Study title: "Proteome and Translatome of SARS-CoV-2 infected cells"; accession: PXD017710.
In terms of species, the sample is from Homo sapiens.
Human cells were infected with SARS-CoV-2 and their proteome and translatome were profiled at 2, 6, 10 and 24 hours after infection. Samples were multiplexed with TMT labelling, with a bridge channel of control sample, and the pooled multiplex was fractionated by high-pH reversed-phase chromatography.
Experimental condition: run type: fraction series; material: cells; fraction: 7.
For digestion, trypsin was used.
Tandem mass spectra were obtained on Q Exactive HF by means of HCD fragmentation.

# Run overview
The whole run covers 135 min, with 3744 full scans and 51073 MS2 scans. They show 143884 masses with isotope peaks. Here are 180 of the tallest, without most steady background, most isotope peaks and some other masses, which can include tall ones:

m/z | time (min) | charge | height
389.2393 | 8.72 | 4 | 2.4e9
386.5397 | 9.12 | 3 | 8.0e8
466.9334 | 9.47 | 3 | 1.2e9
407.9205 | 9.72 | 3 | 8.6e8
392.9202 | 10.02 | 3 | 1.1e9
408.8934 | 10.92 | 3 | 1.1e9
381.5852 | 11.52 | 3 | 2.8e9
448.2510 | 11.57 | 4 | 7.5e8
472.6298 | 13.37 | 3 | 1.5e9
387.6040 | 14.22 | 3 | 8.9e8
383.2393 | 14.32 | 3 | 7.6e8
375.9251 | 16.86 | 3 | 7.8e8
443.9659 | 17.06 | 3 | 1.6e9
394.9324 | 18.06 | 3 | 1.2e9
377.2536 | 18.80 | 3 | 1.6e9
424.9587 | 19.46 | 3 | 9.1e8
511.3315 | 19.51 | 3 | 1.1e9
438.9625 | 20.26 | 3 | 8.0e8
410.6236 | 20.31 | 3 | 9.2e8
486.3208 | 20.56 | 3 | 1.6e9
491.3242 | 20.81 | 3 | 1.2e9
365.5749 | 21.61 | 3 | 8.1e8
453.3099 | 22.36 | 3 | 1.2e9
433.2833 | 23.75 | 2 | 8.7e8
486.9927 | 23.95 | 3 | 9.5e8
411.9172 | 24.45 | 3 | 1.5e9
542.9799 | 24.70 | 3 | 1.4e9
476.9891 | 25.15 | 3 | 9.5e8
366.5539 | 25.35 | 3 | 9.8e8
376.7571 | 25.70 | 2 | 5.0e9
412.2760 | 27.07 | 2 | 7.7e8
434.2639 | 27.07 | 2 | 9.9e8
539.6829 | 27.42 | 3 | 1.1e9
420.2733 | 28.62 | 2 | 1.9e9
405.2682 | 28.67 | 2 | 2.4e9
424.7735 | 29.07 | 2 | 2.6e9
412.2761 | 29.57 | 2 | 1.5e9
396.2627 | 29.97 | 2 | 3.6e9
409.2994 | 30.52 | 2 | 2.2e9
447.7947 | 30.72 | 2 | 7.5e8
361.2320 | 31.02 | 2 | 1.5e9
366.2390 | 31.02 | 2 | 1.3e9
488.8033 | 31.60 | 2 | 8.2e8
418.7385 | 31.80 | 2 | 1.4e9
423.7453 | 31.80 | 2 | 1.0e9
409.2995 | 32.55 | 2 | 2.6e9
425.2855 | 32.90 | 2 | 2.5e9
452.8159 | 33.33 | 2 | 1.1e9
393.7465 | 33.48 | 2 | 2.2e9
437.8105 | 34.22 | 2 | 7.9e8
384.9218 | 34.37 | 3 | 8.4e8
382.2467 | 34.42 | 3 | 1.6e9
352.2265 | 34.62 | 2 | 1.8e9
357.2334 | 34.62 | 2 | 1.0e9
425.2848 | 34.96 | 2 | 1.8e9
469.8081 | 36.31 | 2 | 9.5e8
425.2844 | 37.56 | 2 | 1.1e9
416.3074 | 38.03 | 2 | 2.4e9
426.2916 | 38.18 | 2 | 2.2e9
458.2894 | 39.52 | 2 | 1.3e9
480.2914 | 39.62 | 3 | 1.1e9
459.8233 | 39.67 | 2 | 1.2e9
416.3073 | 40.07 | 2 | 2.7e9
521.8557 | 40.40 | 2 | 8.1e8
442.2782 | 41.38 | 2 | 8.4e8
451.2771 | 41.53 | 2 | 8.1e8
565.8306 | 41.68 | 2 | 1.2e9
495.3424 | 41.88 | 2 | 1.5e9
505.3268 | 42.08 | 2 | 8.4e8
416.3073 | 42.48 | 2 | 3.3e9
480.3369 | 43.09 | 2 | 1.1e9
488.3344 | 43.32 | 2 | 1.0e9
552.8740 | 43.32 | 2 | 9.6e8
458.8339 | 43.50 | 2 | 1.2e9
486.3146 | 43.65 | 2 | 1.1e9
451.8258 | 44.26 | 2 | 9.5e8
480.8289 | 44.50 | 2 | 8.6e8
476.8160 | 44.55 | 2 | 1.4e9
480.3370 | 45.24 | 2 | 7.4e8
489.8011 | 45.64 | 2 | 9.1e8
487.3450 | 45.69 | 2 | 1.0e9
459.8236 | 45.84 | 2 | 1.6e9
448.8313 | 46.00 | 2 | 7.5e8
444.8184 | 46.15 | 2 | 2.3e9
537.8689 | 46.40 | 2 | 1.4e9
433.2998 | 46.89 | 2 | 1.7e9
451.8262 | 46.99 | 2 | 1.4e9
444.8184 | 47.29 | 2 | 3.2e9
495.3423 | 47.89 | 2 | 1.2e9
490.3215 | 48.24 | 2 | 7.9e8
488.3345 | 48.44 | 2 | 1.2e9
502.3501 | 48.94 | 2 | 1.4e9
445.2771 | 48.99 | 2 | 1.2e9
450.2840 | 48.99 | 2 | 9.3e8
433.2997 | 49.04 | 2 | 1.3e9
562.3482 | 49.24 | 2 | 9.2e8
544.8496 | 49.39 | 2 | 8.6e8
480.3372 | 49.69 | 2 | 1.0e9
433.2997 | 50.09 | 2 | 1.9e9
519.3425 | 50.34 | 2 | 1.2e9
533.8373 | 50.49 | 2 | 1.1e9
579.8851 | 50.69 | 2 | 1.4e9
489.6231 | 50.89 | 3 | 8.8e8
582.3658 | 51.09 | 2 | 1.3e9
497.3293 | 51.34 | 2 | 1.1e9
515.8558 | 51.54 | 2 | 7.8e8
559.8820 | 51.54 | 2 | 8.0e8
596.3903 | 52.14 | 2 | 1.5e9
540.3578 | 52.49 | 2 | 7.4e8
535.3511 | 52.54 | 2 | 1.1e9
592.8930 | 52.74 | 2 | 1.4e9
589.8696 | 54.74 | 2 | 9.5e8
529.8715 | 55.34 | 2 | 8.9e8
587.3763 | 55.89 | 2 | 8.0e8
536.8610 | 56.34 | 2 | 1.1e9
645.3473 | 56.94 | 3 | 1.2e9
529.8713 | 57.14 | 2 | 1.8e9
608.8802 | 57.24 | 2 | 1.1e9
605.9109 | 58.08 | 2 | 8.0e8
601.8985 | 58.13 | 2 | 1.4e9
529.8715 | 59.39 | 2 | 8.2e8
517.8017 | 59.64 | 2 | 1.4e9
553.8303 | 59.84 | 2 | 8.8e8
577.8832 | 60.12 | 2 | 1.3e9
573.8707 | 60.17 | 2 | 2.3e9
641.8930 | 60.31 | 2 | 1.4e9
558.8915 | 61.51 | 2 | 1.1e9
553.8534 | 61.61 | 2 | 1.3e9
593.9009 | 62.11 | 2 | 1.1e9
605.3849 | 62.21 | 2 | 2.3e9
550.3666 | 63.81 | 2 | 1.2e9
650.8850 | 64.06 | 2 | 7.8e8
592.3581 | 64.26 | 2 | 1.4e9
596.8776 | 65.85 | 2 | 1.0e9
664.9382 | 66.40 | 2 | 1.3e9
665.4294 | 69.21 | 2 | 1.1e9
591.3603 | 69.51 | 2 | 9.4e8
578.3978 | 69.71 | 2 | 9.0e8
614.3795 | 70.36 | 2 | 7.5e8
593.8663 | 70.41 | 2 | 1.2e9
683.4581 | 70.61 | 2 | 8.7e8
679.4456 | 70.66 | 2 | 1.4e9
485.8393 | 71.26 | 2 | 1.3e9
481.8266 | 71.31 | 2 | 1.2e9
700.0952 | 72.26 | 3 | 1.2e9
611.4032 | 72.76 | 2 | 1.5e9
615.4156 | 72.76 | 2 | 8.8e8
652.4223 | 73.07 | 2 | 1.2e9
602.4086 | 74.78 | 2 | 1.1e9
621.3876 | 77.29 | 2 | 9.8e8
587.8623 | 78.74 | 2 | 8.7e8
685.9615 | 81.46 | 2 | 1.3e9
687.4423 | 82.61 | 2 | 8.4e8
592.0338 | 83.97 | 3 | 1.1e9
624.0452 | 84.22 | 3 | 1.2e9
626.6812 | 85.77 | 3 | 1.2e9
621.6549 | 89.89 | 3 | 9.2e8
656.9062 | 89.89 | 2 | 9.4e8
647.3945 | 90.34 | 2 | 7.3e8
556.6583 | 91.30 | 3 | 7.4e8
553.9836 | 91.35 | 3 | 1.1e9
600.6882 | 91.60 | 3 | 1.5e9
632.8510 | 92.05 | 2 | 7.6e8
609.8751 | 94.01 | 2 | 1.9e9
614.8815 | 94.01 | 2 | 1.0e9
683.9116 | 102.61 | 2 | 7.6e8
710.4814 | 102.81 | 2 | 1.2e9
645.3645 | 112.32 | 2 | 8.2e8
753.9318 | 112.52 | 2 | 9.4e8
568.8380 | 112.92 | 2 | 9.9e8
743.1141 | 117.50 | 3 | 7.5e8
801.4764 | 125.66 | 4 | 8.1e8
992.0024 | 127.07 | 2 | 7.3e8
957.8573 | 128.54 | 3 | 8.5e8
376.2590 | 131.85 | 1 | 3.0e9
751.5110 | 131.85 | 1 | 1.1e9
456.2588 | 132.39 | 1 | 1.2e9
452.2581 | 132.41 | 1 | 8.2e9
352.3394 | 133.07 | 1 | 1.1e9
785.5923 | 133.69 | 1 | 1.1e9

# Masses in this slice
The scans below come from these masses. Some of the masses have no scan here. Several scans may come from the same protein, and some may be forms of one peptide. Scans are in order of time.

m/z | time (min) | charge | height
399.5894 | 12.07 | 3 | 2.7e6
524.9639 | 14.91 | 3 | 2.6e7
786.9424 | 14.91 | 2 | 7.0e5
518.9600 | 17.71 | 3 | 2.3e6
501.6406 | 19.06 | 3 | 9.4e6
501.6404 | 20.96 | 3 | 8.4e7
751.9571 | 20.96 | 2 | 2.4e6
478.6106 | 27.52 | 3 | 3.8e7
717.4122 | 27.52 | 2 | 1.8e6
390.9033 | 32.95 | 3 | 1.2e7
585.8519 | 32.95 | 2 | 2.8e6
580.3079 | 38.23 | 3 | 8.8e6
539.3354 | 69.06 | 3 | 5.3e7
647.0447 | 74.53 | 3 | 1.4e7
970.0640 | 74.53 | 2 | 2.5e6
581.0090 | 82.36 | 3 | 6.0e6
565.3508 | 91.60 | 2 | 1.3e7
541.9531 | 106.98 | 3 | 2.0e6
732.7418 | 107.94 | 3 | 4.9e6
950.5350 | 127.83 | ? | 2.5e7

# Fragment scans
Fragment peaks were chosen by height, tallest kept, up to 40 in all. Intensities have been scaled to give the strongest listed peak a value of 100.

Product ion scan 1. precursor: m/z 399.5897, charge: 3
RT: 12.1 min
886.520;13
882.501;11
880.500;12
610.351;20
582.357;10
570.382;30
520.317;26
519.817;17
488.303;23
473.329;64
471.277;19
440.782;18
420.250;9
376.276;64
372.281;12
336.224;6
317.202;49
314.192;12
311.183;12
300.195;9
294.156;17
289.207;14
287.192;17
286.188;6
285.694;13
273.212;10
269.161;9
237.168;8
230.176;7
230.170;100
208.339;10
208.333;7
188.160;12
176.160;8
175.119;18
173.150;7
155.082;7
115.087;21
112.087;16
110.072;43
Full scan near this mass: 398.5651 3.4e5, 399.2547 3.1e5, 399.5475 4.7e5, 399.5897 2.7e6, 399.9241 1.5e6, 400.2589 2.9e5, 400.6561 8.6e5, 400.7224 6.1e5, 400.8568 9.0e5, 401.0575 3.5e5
ID: [+229.1629]-SPGRPPK[+229.1629] (confidence 98%)
Ions assigned: immonium R-NH3 at 112.087, whole tag at 230.170, y2^2 at 237.168, y3^2 at 285.694, a1 at 289.207, int(PGR) at 311.183, b4^2 at 314.192, b1 at 317.202, y1 at 376.276, y6^2 at 440.782, b3 at 471.277, y2 at 473.329, y3 at 570.382, b4-NH3 at 610.351

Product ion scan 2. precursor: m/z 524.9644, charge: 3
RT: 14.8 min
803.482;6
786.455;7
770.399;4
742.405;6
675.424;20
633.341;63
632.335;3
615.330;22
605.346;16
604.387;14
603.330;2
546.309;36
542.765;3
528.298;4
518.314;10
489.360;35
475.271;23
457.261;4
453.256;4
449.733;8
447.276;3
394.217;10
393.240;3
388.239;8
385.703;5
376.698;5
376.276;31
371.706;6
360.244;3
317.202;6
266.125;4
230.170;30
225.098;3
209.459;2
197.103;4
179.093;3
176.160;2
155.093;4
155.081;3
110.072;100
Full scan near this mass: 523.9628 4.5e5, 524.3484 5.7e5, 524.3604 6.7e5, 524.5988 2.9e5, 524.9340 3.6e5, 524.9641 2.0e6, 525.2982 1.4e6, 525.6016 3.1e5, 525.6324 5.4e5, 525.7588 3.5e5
ID: [+229.1629]-SASASHQADIK[+229.1629] (confidence 99%)
Ions assigned: immonium H at 110.072, int(SH-CO) at 197.103, int(SH) at 225.098, whole tag at 230.170, int(HQ) at 266.125, b1 at 317.202, a2 at 360.244, y1 at 376.276, b6-H2O^2 at 376.698, b6^2 at 385.703, b2 at 388.239, y5-H2O^2 at 393.240, a3 at 447.276, b7^2 at 449.733, b3-H2O at 457.261, b3 at 475.271, y2 at 489.360, a4 at 518.314, b4-H2O at 528.298, b9^2 at 542.765, b4 at 546.309, y3 at 604.387, a5 at 605.346, b5-H2O at 615.330, b5 at 633.341, y4 at 675.424, a6 at 742.405, b6 at 770.399, y5-NH3 at 786.455, y5 at 803.482

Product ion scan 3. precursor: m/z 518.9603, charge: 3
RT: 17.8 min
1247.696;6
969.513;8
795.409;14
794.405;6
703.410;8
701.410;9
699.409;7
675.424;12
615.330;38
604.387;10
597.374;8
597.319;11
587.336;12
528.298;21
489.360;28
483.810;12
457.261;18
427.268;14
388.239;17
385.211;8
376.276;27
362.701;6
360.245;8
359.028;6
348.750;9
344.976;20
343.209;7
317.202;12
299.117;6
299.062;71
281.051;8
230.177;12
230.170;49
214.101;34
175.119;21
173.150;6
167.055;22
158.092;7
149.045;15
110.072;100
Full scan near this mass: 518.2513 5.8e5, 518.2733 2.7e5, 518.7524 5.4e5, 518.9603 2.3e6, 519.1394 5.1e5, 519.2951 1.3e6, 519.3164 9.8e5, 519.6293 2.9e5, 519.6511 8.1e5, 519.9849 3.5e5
Compared with scan 2, the neutral mass is about 18.01 Da lighter. Shared peaks include scan 2's b1, b2, y1, y2, y3 and y4. Shifted by that mass: that scan's b3 to 457.261, b4 to 528.298, b5 to 615.330.
ID: [+229.1629]-SAS[-18.0106]ASHQADIK[+229.1629] (confidence 85%); other (confidence 15%)
Ions assigned: immonium H at 110.072, whole tag at 230.170, b1 at 317.202, a2 at 360.245, y1 at 376.276, b2 at 388.239, b3 at 457.261, y2 at 489.360, b4 at 528.298, a5 at 587.336, b5-H2O at 597.319, y3 at 604.387, b5 at 615.330, y4 at 675.424

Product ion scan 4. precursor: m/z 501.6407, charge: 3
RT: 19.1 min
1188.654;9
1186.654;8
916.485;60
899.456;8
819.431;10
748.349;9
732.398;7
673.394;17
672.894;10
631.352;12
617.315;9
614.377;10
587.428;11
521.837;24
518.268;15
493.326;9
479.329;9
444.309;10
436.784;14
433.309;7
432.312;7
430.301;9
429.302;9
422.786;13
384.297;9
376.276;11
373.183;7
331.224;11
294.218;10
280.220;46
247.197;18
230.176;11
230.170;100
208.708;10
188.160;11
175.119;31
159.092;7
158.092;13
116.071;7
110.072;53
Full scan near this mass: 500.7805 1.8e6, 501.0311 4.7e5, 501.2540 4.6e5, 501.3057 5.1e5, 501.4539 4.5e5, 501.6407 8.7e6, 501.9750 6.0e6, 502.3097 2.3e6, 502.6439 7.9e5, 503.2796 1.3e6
ID: [+229.1629]-K[+229.1629]PSTLGANTR (confidence 99%)
Ions assigned: y1-NH3 at 158.092, y1 at 175.119, whole tag at 230.170, b1^2 at 294.218, y3-NH3 at 373.183, b4^2 at 436.784, b5^2 at 493.326, y5 at 518.268, b6^2 at 521.837, b1 at 587.428, b8^2 at 614.377, y6 at 631.352, y7 at 732.398, y8 at 819.431, y9-NH3 at 899.456, y9 at 916.485

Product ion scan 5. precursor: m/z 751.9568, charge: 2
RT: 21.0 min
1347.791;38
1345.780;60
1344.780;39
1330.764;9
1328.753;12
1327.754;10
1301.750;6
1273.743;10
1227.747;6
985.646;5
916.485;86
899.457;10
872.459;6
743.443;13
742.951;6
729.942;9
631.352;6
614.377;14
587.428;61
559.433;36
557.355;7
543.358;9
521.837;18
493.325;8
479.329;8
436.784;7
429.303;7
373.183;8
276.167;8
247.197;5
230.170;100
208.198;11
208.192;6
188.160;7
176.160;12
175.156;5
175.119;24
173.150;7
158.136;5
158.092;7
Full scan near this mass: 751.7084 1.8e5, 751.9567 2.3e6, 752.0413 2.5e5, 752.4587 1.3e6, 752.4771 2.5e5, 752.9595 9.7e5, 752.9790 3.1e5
The same neutral mass as scan 4, at another charge, but 2 min later. Shared peaks include scan 4's b1, b5^2, b6^2, b8^2, y1, y6 and y9.
ID: [+229.1629]-K[+229.1629]PSTLGANTR (confidence 99%)
Ions assigned: y1-NH3 at 158.092, y1 at 175.119, whole tag at 230.170, y2 at 276.167, y3-NH3 at 373.183, b5^2 at 493.325, b6^2 at 521.837, b7^2 at 557.355, a1 at 559.433, b1 at 587.428, b8^2 at 614.377, y6 at 631.352, p-H2O^2 at 742.951, p-NH3^2 at 743.443, y9-NH3 at 899.457, y9 at 916.485, b5 at 985.646, b8 at 1227.747

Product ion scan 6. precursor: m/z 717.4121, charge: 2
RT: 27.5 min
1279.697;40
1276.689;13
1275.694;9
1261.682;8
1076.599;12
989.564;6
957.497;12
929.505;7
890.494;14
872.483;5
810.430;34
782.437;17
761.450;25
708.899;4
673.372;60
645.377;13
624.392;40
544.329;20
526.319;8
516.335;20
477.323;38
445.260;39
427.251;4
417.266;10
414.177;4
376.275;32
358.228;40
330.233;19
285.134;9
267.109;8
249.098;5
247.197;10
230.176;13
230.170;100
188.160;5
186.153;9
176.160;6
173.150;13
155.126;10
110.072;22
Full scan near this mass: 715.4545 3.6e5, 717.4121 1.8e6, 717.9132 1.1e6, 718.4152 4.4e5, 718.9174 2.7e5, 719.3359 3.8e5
ID: [+229.1629]-QSVEHFTK[+229.1629] (confidence 99%)
Ions assigned: immonium H at 110.072, whole tag at 230.170, int(EH-H2O) at 249.098, int(EH) at 267.109, int(HF) at 285.134, a1 at 330.233, b1 at 358.228, y1 at 376.275, int(EHF) at 414.177, a2 at 417.266, b2-H2O at 427.251, b2 at 445.260, y2 at 477.323, a3 at 516.335, b3-H2O at 526.319, b3 at 544.329, y3 at 624.392, a4 at 645.377, b4 at 673.372, p-NH3^2 at 708.899, y4 at 761.450, a5 at 782.437, b5 at 810.430, y5-H2O at 872.483, y5 at 890.494, a6 at 929.505, b6 at 957.497, y6 at 989.564, y7 at 1076.599

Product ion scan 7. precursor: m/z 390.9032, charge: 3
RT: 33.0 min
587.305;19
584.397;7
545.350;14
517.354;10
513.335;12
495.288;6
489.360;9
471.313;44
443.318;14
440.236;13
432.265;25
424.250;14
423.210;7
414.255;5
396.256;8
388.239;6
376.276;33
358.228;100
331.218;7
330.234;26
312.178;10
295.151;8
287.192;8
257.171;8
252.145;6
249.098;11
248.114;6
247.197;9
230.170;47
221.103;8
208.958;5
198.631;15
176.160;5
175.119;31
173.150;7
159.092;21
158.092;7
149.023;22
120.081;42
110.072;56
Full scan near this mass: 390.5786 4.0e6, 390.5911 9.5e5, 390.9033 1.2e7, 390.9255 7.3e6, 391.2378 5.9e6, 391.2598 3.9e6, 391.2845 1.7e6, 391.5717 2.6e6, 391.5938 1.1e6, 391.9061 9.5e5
ID: [+229.1629]-QILFQHR (confidence 99%)
Ions assigned: immonium H at 110.072, immonium F at 120.081, y1-NH3 at 158.092, y1 at 175.119, whole tag at 230.170, y2-NH3 at 295.151, y2 at 312.178, a1 at 330.234, b1 at 358.228, y3-NH3 at 423.210, y3 at 440.236, a2 at 443.318, b2 at 471.313, b3 at 584.397, y4 at 587.305

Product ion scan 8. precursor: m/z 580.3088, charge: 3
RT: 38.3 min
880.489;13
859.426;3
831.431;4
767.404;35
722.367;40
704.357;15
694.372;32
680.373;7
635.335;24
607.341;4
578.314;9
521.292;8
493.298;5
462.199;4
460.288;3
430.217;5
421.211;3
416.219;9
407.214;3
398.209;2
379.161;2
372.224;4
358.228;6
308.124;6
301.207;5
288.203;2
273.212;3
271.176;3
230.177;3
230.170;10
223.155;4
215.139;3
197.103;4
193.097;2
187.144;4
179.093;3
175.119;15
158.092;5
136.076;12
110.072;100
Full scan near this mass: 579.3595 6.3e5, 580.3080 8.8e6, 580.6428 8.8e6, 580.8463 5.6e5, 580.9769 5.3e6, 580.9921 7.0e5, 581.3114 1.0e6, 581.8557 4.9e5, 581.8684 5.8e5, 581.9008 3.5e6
ID: [+229.1629]-AGYGGSHISGYATLR (confidence 99%)
Ions assigned: immonium H at 110.072, immonium Y at 136.076, y1-NH3 at 158.092, y1 at 175.119, int(TL-CO) at 187.144, int(TL) at 215.139, whole tag at 230.170, y2-NH3 at 271.176, a1 at 273.212, y2 at 288.203, b1 at 301.207, int(SGY) at 308.124, b2 at 358.228, y3-NH3 at 372.224, int(SGYA) at 379.161, b7-H2O^2 at 421.211, b7^2 at 430.217, y4 at 460.288, a3 at 493.298, b3 at 521.292, b4 at 578.314, a5 at 607.341, b5 at 635.335, y6 at 680.373, a6 at 694.372, b6-H2O at 704.357, b6 at 722.367, y7 at 767.404, a7 at 831.431, b7 at 859.426, y8 at 880.489

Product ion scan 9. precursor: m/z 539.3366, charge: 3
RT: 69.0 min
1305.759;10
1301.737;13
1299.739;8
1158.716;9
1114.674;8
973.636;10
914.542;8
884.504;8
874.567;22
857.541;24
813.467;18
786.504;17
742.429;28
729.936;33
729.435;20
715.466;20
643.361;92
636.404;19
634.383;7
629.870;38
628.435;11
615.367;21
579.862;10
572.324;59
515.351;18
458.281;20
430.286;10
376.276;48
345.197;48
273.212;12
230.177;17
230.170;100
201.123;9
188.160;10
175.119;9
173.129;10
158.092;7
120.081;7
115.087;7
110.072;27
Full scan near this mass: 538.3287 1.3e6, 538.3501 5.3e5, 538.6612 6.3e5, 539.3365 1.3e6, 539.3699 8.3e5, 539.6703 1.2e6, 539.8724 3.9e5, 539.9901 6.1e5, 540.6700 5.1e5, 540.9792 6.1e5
ID: [+229.1629]-DINAVAASLRK[+229.1629] (confidence 99%)
Ions assigned: int(SL-CO) at 173.129, int(SL) at 201.123, whole tag at 230.170, b1 at 345.197, y1 at 376.276, a2 at 430.286, b2 at 458.281, y2-NH3 at 515.351, b3 at 572.324, y9^2 at 579.862, a4 at 615.367, y3-NH3 at 628.435, y10^2 at 636.404, b4 at 643.361, y4-NH3 at 715.466, b5 at 742.429, y5-NH3 at 786.504, b6 at 813.467, y6-NH3 at 857.541, y6 at 874.567, b7 at 884.504, y7 at 973.636, y9 at 1158.716

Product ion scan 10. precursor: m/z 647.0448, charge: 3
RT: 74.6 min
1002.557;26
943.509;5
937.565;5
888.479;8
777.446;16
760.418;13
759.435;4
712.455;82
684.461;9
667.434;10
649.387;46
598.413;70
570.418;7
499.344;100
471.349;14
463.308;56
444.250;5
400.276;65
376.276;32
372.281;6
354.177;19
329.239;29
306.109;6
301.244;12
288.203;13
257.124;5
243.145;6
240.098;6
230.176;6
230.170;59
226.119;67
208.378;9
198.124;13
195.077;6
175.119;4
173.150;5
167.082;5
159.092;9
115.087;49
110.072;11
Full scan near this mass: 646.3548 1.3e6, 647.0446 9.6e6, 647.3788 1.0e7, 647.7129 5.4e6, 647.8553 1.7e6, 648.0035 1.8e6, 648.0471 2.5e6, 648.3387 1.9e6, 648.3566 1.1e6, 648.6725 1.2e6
ID: [+229.1629]-VAVVNPQPQQWSK[+229.1629] (confidence 99%)
Ions assigned: immonium W at 159.092, int(PQ-CO) at 198.124, int(PQ) at 226.119, whole tag at 230.170, int(QQ) at 257.124, a1 at 301.244, b1 at 329.239, int(QPQ) at 354.177, a2 at 372.281, y1 at 376.276, b2 at 400.276, y5-H2O^2 at 444.250, y2 at 463.308, a3 at 471.349, b3 at 499.344, a4 at 570.418, b4 at 598.413, y3 at 649.387, a5 at 684.461, b5 at 712.455, y4-H2O at 759.435, y4-NH3 at 760.418, y4 at 777.446, y5-NH3 at 888.479, b7 at 937.565, y6 at 1002.557

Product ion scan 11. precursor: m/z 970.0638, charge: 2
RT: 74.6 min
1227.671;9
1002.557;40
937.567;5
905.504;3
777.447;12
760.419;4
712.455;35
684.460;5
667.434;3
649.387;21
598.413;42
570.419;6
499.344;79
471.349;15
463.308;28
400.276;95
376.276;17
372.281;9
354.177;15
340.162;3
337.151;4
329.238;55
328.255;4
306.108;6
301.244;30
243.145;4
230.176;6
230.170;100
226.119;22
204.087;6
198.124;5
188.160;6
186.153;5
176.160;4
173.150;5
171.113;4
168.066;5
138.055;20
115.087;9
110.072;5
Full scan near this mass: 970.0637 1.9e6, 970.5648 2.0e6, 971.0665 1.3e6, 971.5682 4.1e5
Same neutral mass as scan 10, in a different charge state and at about the same time. Shared peaks include that scan's b4, b5, b7, y1, y2, y3, y4 and y6.
ID: [+229.1629]-VAVVNPQPQQWSK[+229.1629] (confidence 99%)
Ions assigned: int(AV) at 171.113, int(PQ-CO) at 198.124, int(PQ) at 226.119, whole tag at 230.170, a1 at 301.244, b1 at 329.238, int(NPQ) at 340.162, int(QPQ) at 354.177, a2 at 372.281, y1 at 376.276, b2 at 400.276, y2 at 463.308, a3 at 471.349, b3 at 499.344, a4 at 570.419, b4 at 598.413, y3 at 649.387, a5 at 684.460, b5 at 712.455, y4-NH3 at 760.419, y4 at 777.447, y5 at 905.504, b7 at 937.567, y6 at 1002.557, y8 at 1227.671

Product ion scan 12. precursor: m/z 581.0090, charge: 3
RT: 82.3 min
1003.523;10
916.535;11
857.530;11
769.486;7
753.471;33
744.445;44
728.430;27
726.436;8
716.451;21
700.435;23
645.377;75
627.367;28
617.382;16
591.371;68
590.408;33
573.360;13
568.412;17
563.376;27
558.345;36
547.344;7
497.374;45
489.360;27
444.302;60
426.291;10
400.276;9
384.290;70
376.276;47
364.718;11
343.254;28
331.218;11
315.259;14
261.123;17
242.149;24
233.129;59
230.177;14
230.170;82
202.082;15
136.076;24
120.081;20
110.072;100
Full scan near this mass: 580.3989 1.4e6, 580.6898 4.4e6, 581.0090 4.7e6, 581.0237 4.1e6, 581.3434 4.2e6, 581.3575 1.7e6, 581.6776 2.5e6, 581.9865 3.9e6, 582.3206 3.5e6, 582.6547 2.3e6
ID: [+229.1629]-ITFHPYYTIK[+229.1629] (confidence 99%)
Ions assigned: immonium H at 110.072, immonium F at 120.081, immonium Y at 136.076, whole tag at 230.170, int(PY-CO) at 233.129, int(PY) at 261.123, a1 at 315.259, b1 at 343.254, b4^2 at 364.718, y1 at 376.276, b2-H2O at 426.291, b2 at 444.302, y2 at 489.360, a3 at 563.376, b3-H2O at 573.360, y3 at 590.408, b3 at 591.371, a4 at 700.435, b4 at 728.430, y4 at 753.471, y5 at 916.535

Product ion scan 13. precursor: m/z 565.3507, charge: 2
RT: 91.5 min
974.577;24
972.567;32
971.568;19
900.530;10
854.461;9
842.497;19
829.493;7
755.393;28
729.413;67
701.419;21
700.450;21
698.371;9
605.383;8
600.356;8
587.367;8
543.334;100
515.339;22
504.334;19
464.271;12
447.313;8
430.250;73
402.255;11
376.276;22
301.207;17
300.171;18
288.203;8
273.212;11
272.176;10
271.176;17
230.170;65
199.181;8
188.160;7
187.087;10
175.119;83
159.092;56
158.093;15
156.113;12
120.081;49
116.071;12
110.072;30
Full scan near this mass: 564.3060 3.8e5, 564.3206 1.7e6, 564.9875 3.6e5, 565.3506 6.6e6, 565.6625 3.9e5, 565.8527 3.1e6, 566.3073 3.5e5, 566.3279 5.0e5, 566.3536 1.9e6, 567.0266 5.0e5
ID: [+229.1629]-AEIWLIR (confidence 99%)
Ions assigned: y1-NH3 at 158.093, immonium W at 159.092, y1 at 175.119, whole tag at 230.170, y2-NH3 at 271.176, int(IW-CO) at 272.176, a1 at 273.212, y2 at 288.203, int(IW) at 300.171, b1 at 301.207, a2 at 402.255, b2 at 430.250, a3 at 515.339, b3 at 543.334, y4 at 587.367, y5 at 700.450, a4 at 701.419, b4 at 729.413, y6 at 829.493, b5 at 842.497

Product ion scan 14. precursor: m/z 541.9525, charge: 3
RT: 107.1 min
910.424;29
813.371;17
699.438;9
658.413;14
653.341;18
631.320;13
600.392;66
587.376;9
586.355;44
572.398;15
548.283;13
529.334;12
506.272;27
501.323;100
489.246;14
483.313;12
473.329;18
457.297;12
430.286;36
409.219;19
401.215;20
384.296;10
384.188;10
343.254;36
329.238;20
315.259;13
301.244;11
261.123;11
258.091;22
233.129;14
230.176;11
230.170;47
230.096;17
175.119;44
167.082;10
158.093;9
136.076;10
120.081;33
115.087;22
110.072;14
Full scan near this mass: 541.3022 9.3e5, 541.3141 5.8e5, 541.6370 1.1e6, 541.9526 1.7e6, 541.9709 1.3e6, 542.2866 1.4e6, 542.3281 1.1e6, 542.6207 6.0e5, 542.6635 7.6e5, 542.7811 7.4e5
ID: [+229.1629]-LWGLTEM[+15.9949]FPER (confidence 99%)
Ions assigned: immonium F at 120.081, y1-NH3 at 158.093, y1 at 175.119, whole tag at 230.170, a1 at 315.259, b1 at 343.254, y3-NH3 at 384.188, y3 at 401.215, b2 at 529.334, y4 at 548.283, b3 at 586.355, y5-CH4SO at 631.320, b4 at 699.438
Another precursor seems to contribute: [+229.1629]-VTAVIPC[+57.0215]FPYAR, 3+, precursor 541.64. Ions: y3 at 409.219, b2 at 430.286, b3 at 501.323, y4 at 506.272, b4 at 600.392, y5 at 653.341, y6 at 813.371, y7 at 910.424

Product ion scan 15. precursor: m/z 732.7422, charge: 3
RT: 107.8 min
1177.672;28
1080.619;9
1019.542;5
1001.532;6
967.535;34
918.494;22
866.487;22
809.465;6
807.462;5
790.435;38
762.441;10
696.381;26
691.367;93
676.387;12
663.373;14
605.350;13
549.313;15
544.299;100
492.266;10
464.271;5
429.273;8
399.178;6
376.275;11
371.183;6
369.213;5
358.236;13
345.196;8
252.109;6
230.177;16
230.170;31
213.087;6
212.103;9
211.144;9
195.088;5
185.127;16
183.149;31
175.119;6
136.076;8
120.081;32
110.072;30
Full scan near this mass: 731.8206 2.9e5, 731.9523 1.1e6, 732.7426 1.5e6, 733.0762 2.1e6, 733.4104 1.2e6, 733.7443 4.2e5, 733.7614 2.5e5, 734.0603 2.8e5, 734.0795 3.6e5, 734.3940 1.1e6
ID: unassigned

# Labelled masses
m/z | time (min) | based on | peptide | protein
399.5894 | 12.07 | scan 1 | [+229.1629]-SPGRPPK[+229.1629] | LBR
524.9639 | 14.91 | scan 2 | [+229.1629]-SASASHQADIK[+229.1629] | LBR
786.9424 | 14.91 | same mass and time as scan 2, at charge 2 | [+229.1629]-SASASHQADIK[+229.1629] | LBR
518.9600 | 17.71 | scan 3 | [+229.1629]-SAS[-18.0106]ASHQADIK[+229.1629] | LBR
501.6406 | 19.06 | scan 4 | [+229.1629]-K[+229.1629]PSTLGANTR | UGT2A3
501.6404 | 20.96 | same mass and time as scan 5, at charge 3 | [+229.1629]-K[+229.1629]PSTLGANTR | UGT2A3
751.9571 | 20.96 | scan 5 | [+229.1629]-K[+229.1629]PSTLGANTR | UGT2A3
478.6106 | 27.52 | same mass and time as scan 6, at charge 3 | [+229.1629]-QSVEHFTK[+229.1629] | BZW1
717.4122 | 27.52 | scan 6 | [+229.1629]-QSVEHFTK[+229.1629] | BZW1
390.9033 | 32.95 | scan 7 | [+229.1629]-QILFQHR | UFL1
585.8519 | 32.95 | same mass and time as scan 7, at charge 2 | [+229.1629]-QILFQHR | UFL1
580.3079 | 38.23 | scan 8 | [+229.1629]-AGYGGSHISGYATLR | RAPH1
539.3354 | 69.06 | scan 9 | [+229.1629]-DINAVAASLRK[+229.1629] | BZW1
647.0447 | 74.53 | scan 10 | [+229.1629]-VAVVNPQPQQWSK[+229.1629] | RAPH1
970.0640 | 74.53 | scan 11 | [+229.1629]-VAVVNPQPQQWSK[+229.1629] | RAPH1
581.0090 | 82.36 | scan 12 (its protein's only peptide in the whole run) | [+229.1629]-ITFHPYYTIK[+229.1629] | MT-CYB (rests on one peptide)
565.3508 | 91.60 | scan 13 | [+229.1629]-AEIWLIR | UGT2A3 (or a close relative)
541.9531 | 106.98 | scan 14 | [+229.1629]-LWGLTEM[+15.9949]FPER | TOMM22
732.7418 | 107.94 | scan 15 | not assigned | -
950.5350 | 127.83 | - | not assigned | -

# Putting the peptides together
- Scans 1, 2 and 3: 2 peptides of Delta(14)-sterol reductase LBR (LBR, Q14739). These scans cover residues 86-92 and 97-107 of its 615 residues.
- Scans 4, 5 and 13: 2 peptides of UDP-glucuronosyltransferase 2A3 (UGT2A3, Q6UWM9). These scans cover residues 251-257 and 341-350 of its 527 residues. 1 of the peptides could also come from a close relative.
- Scans 6 and 9: 2 peptides of eIF5-mimic protein 2 (BZW1, Q7L1Q6). These scans cover residues 198-208 and 224-231 of its 419 residues.
- Scans 8, 10 and 11: 2 peptides of Ras-associated and pleckstrin homology domains-containing protein 1 (RAPH1, Q70E73). These scans cover residues 1101-1113 and 1216-1230 of its 1250 residues.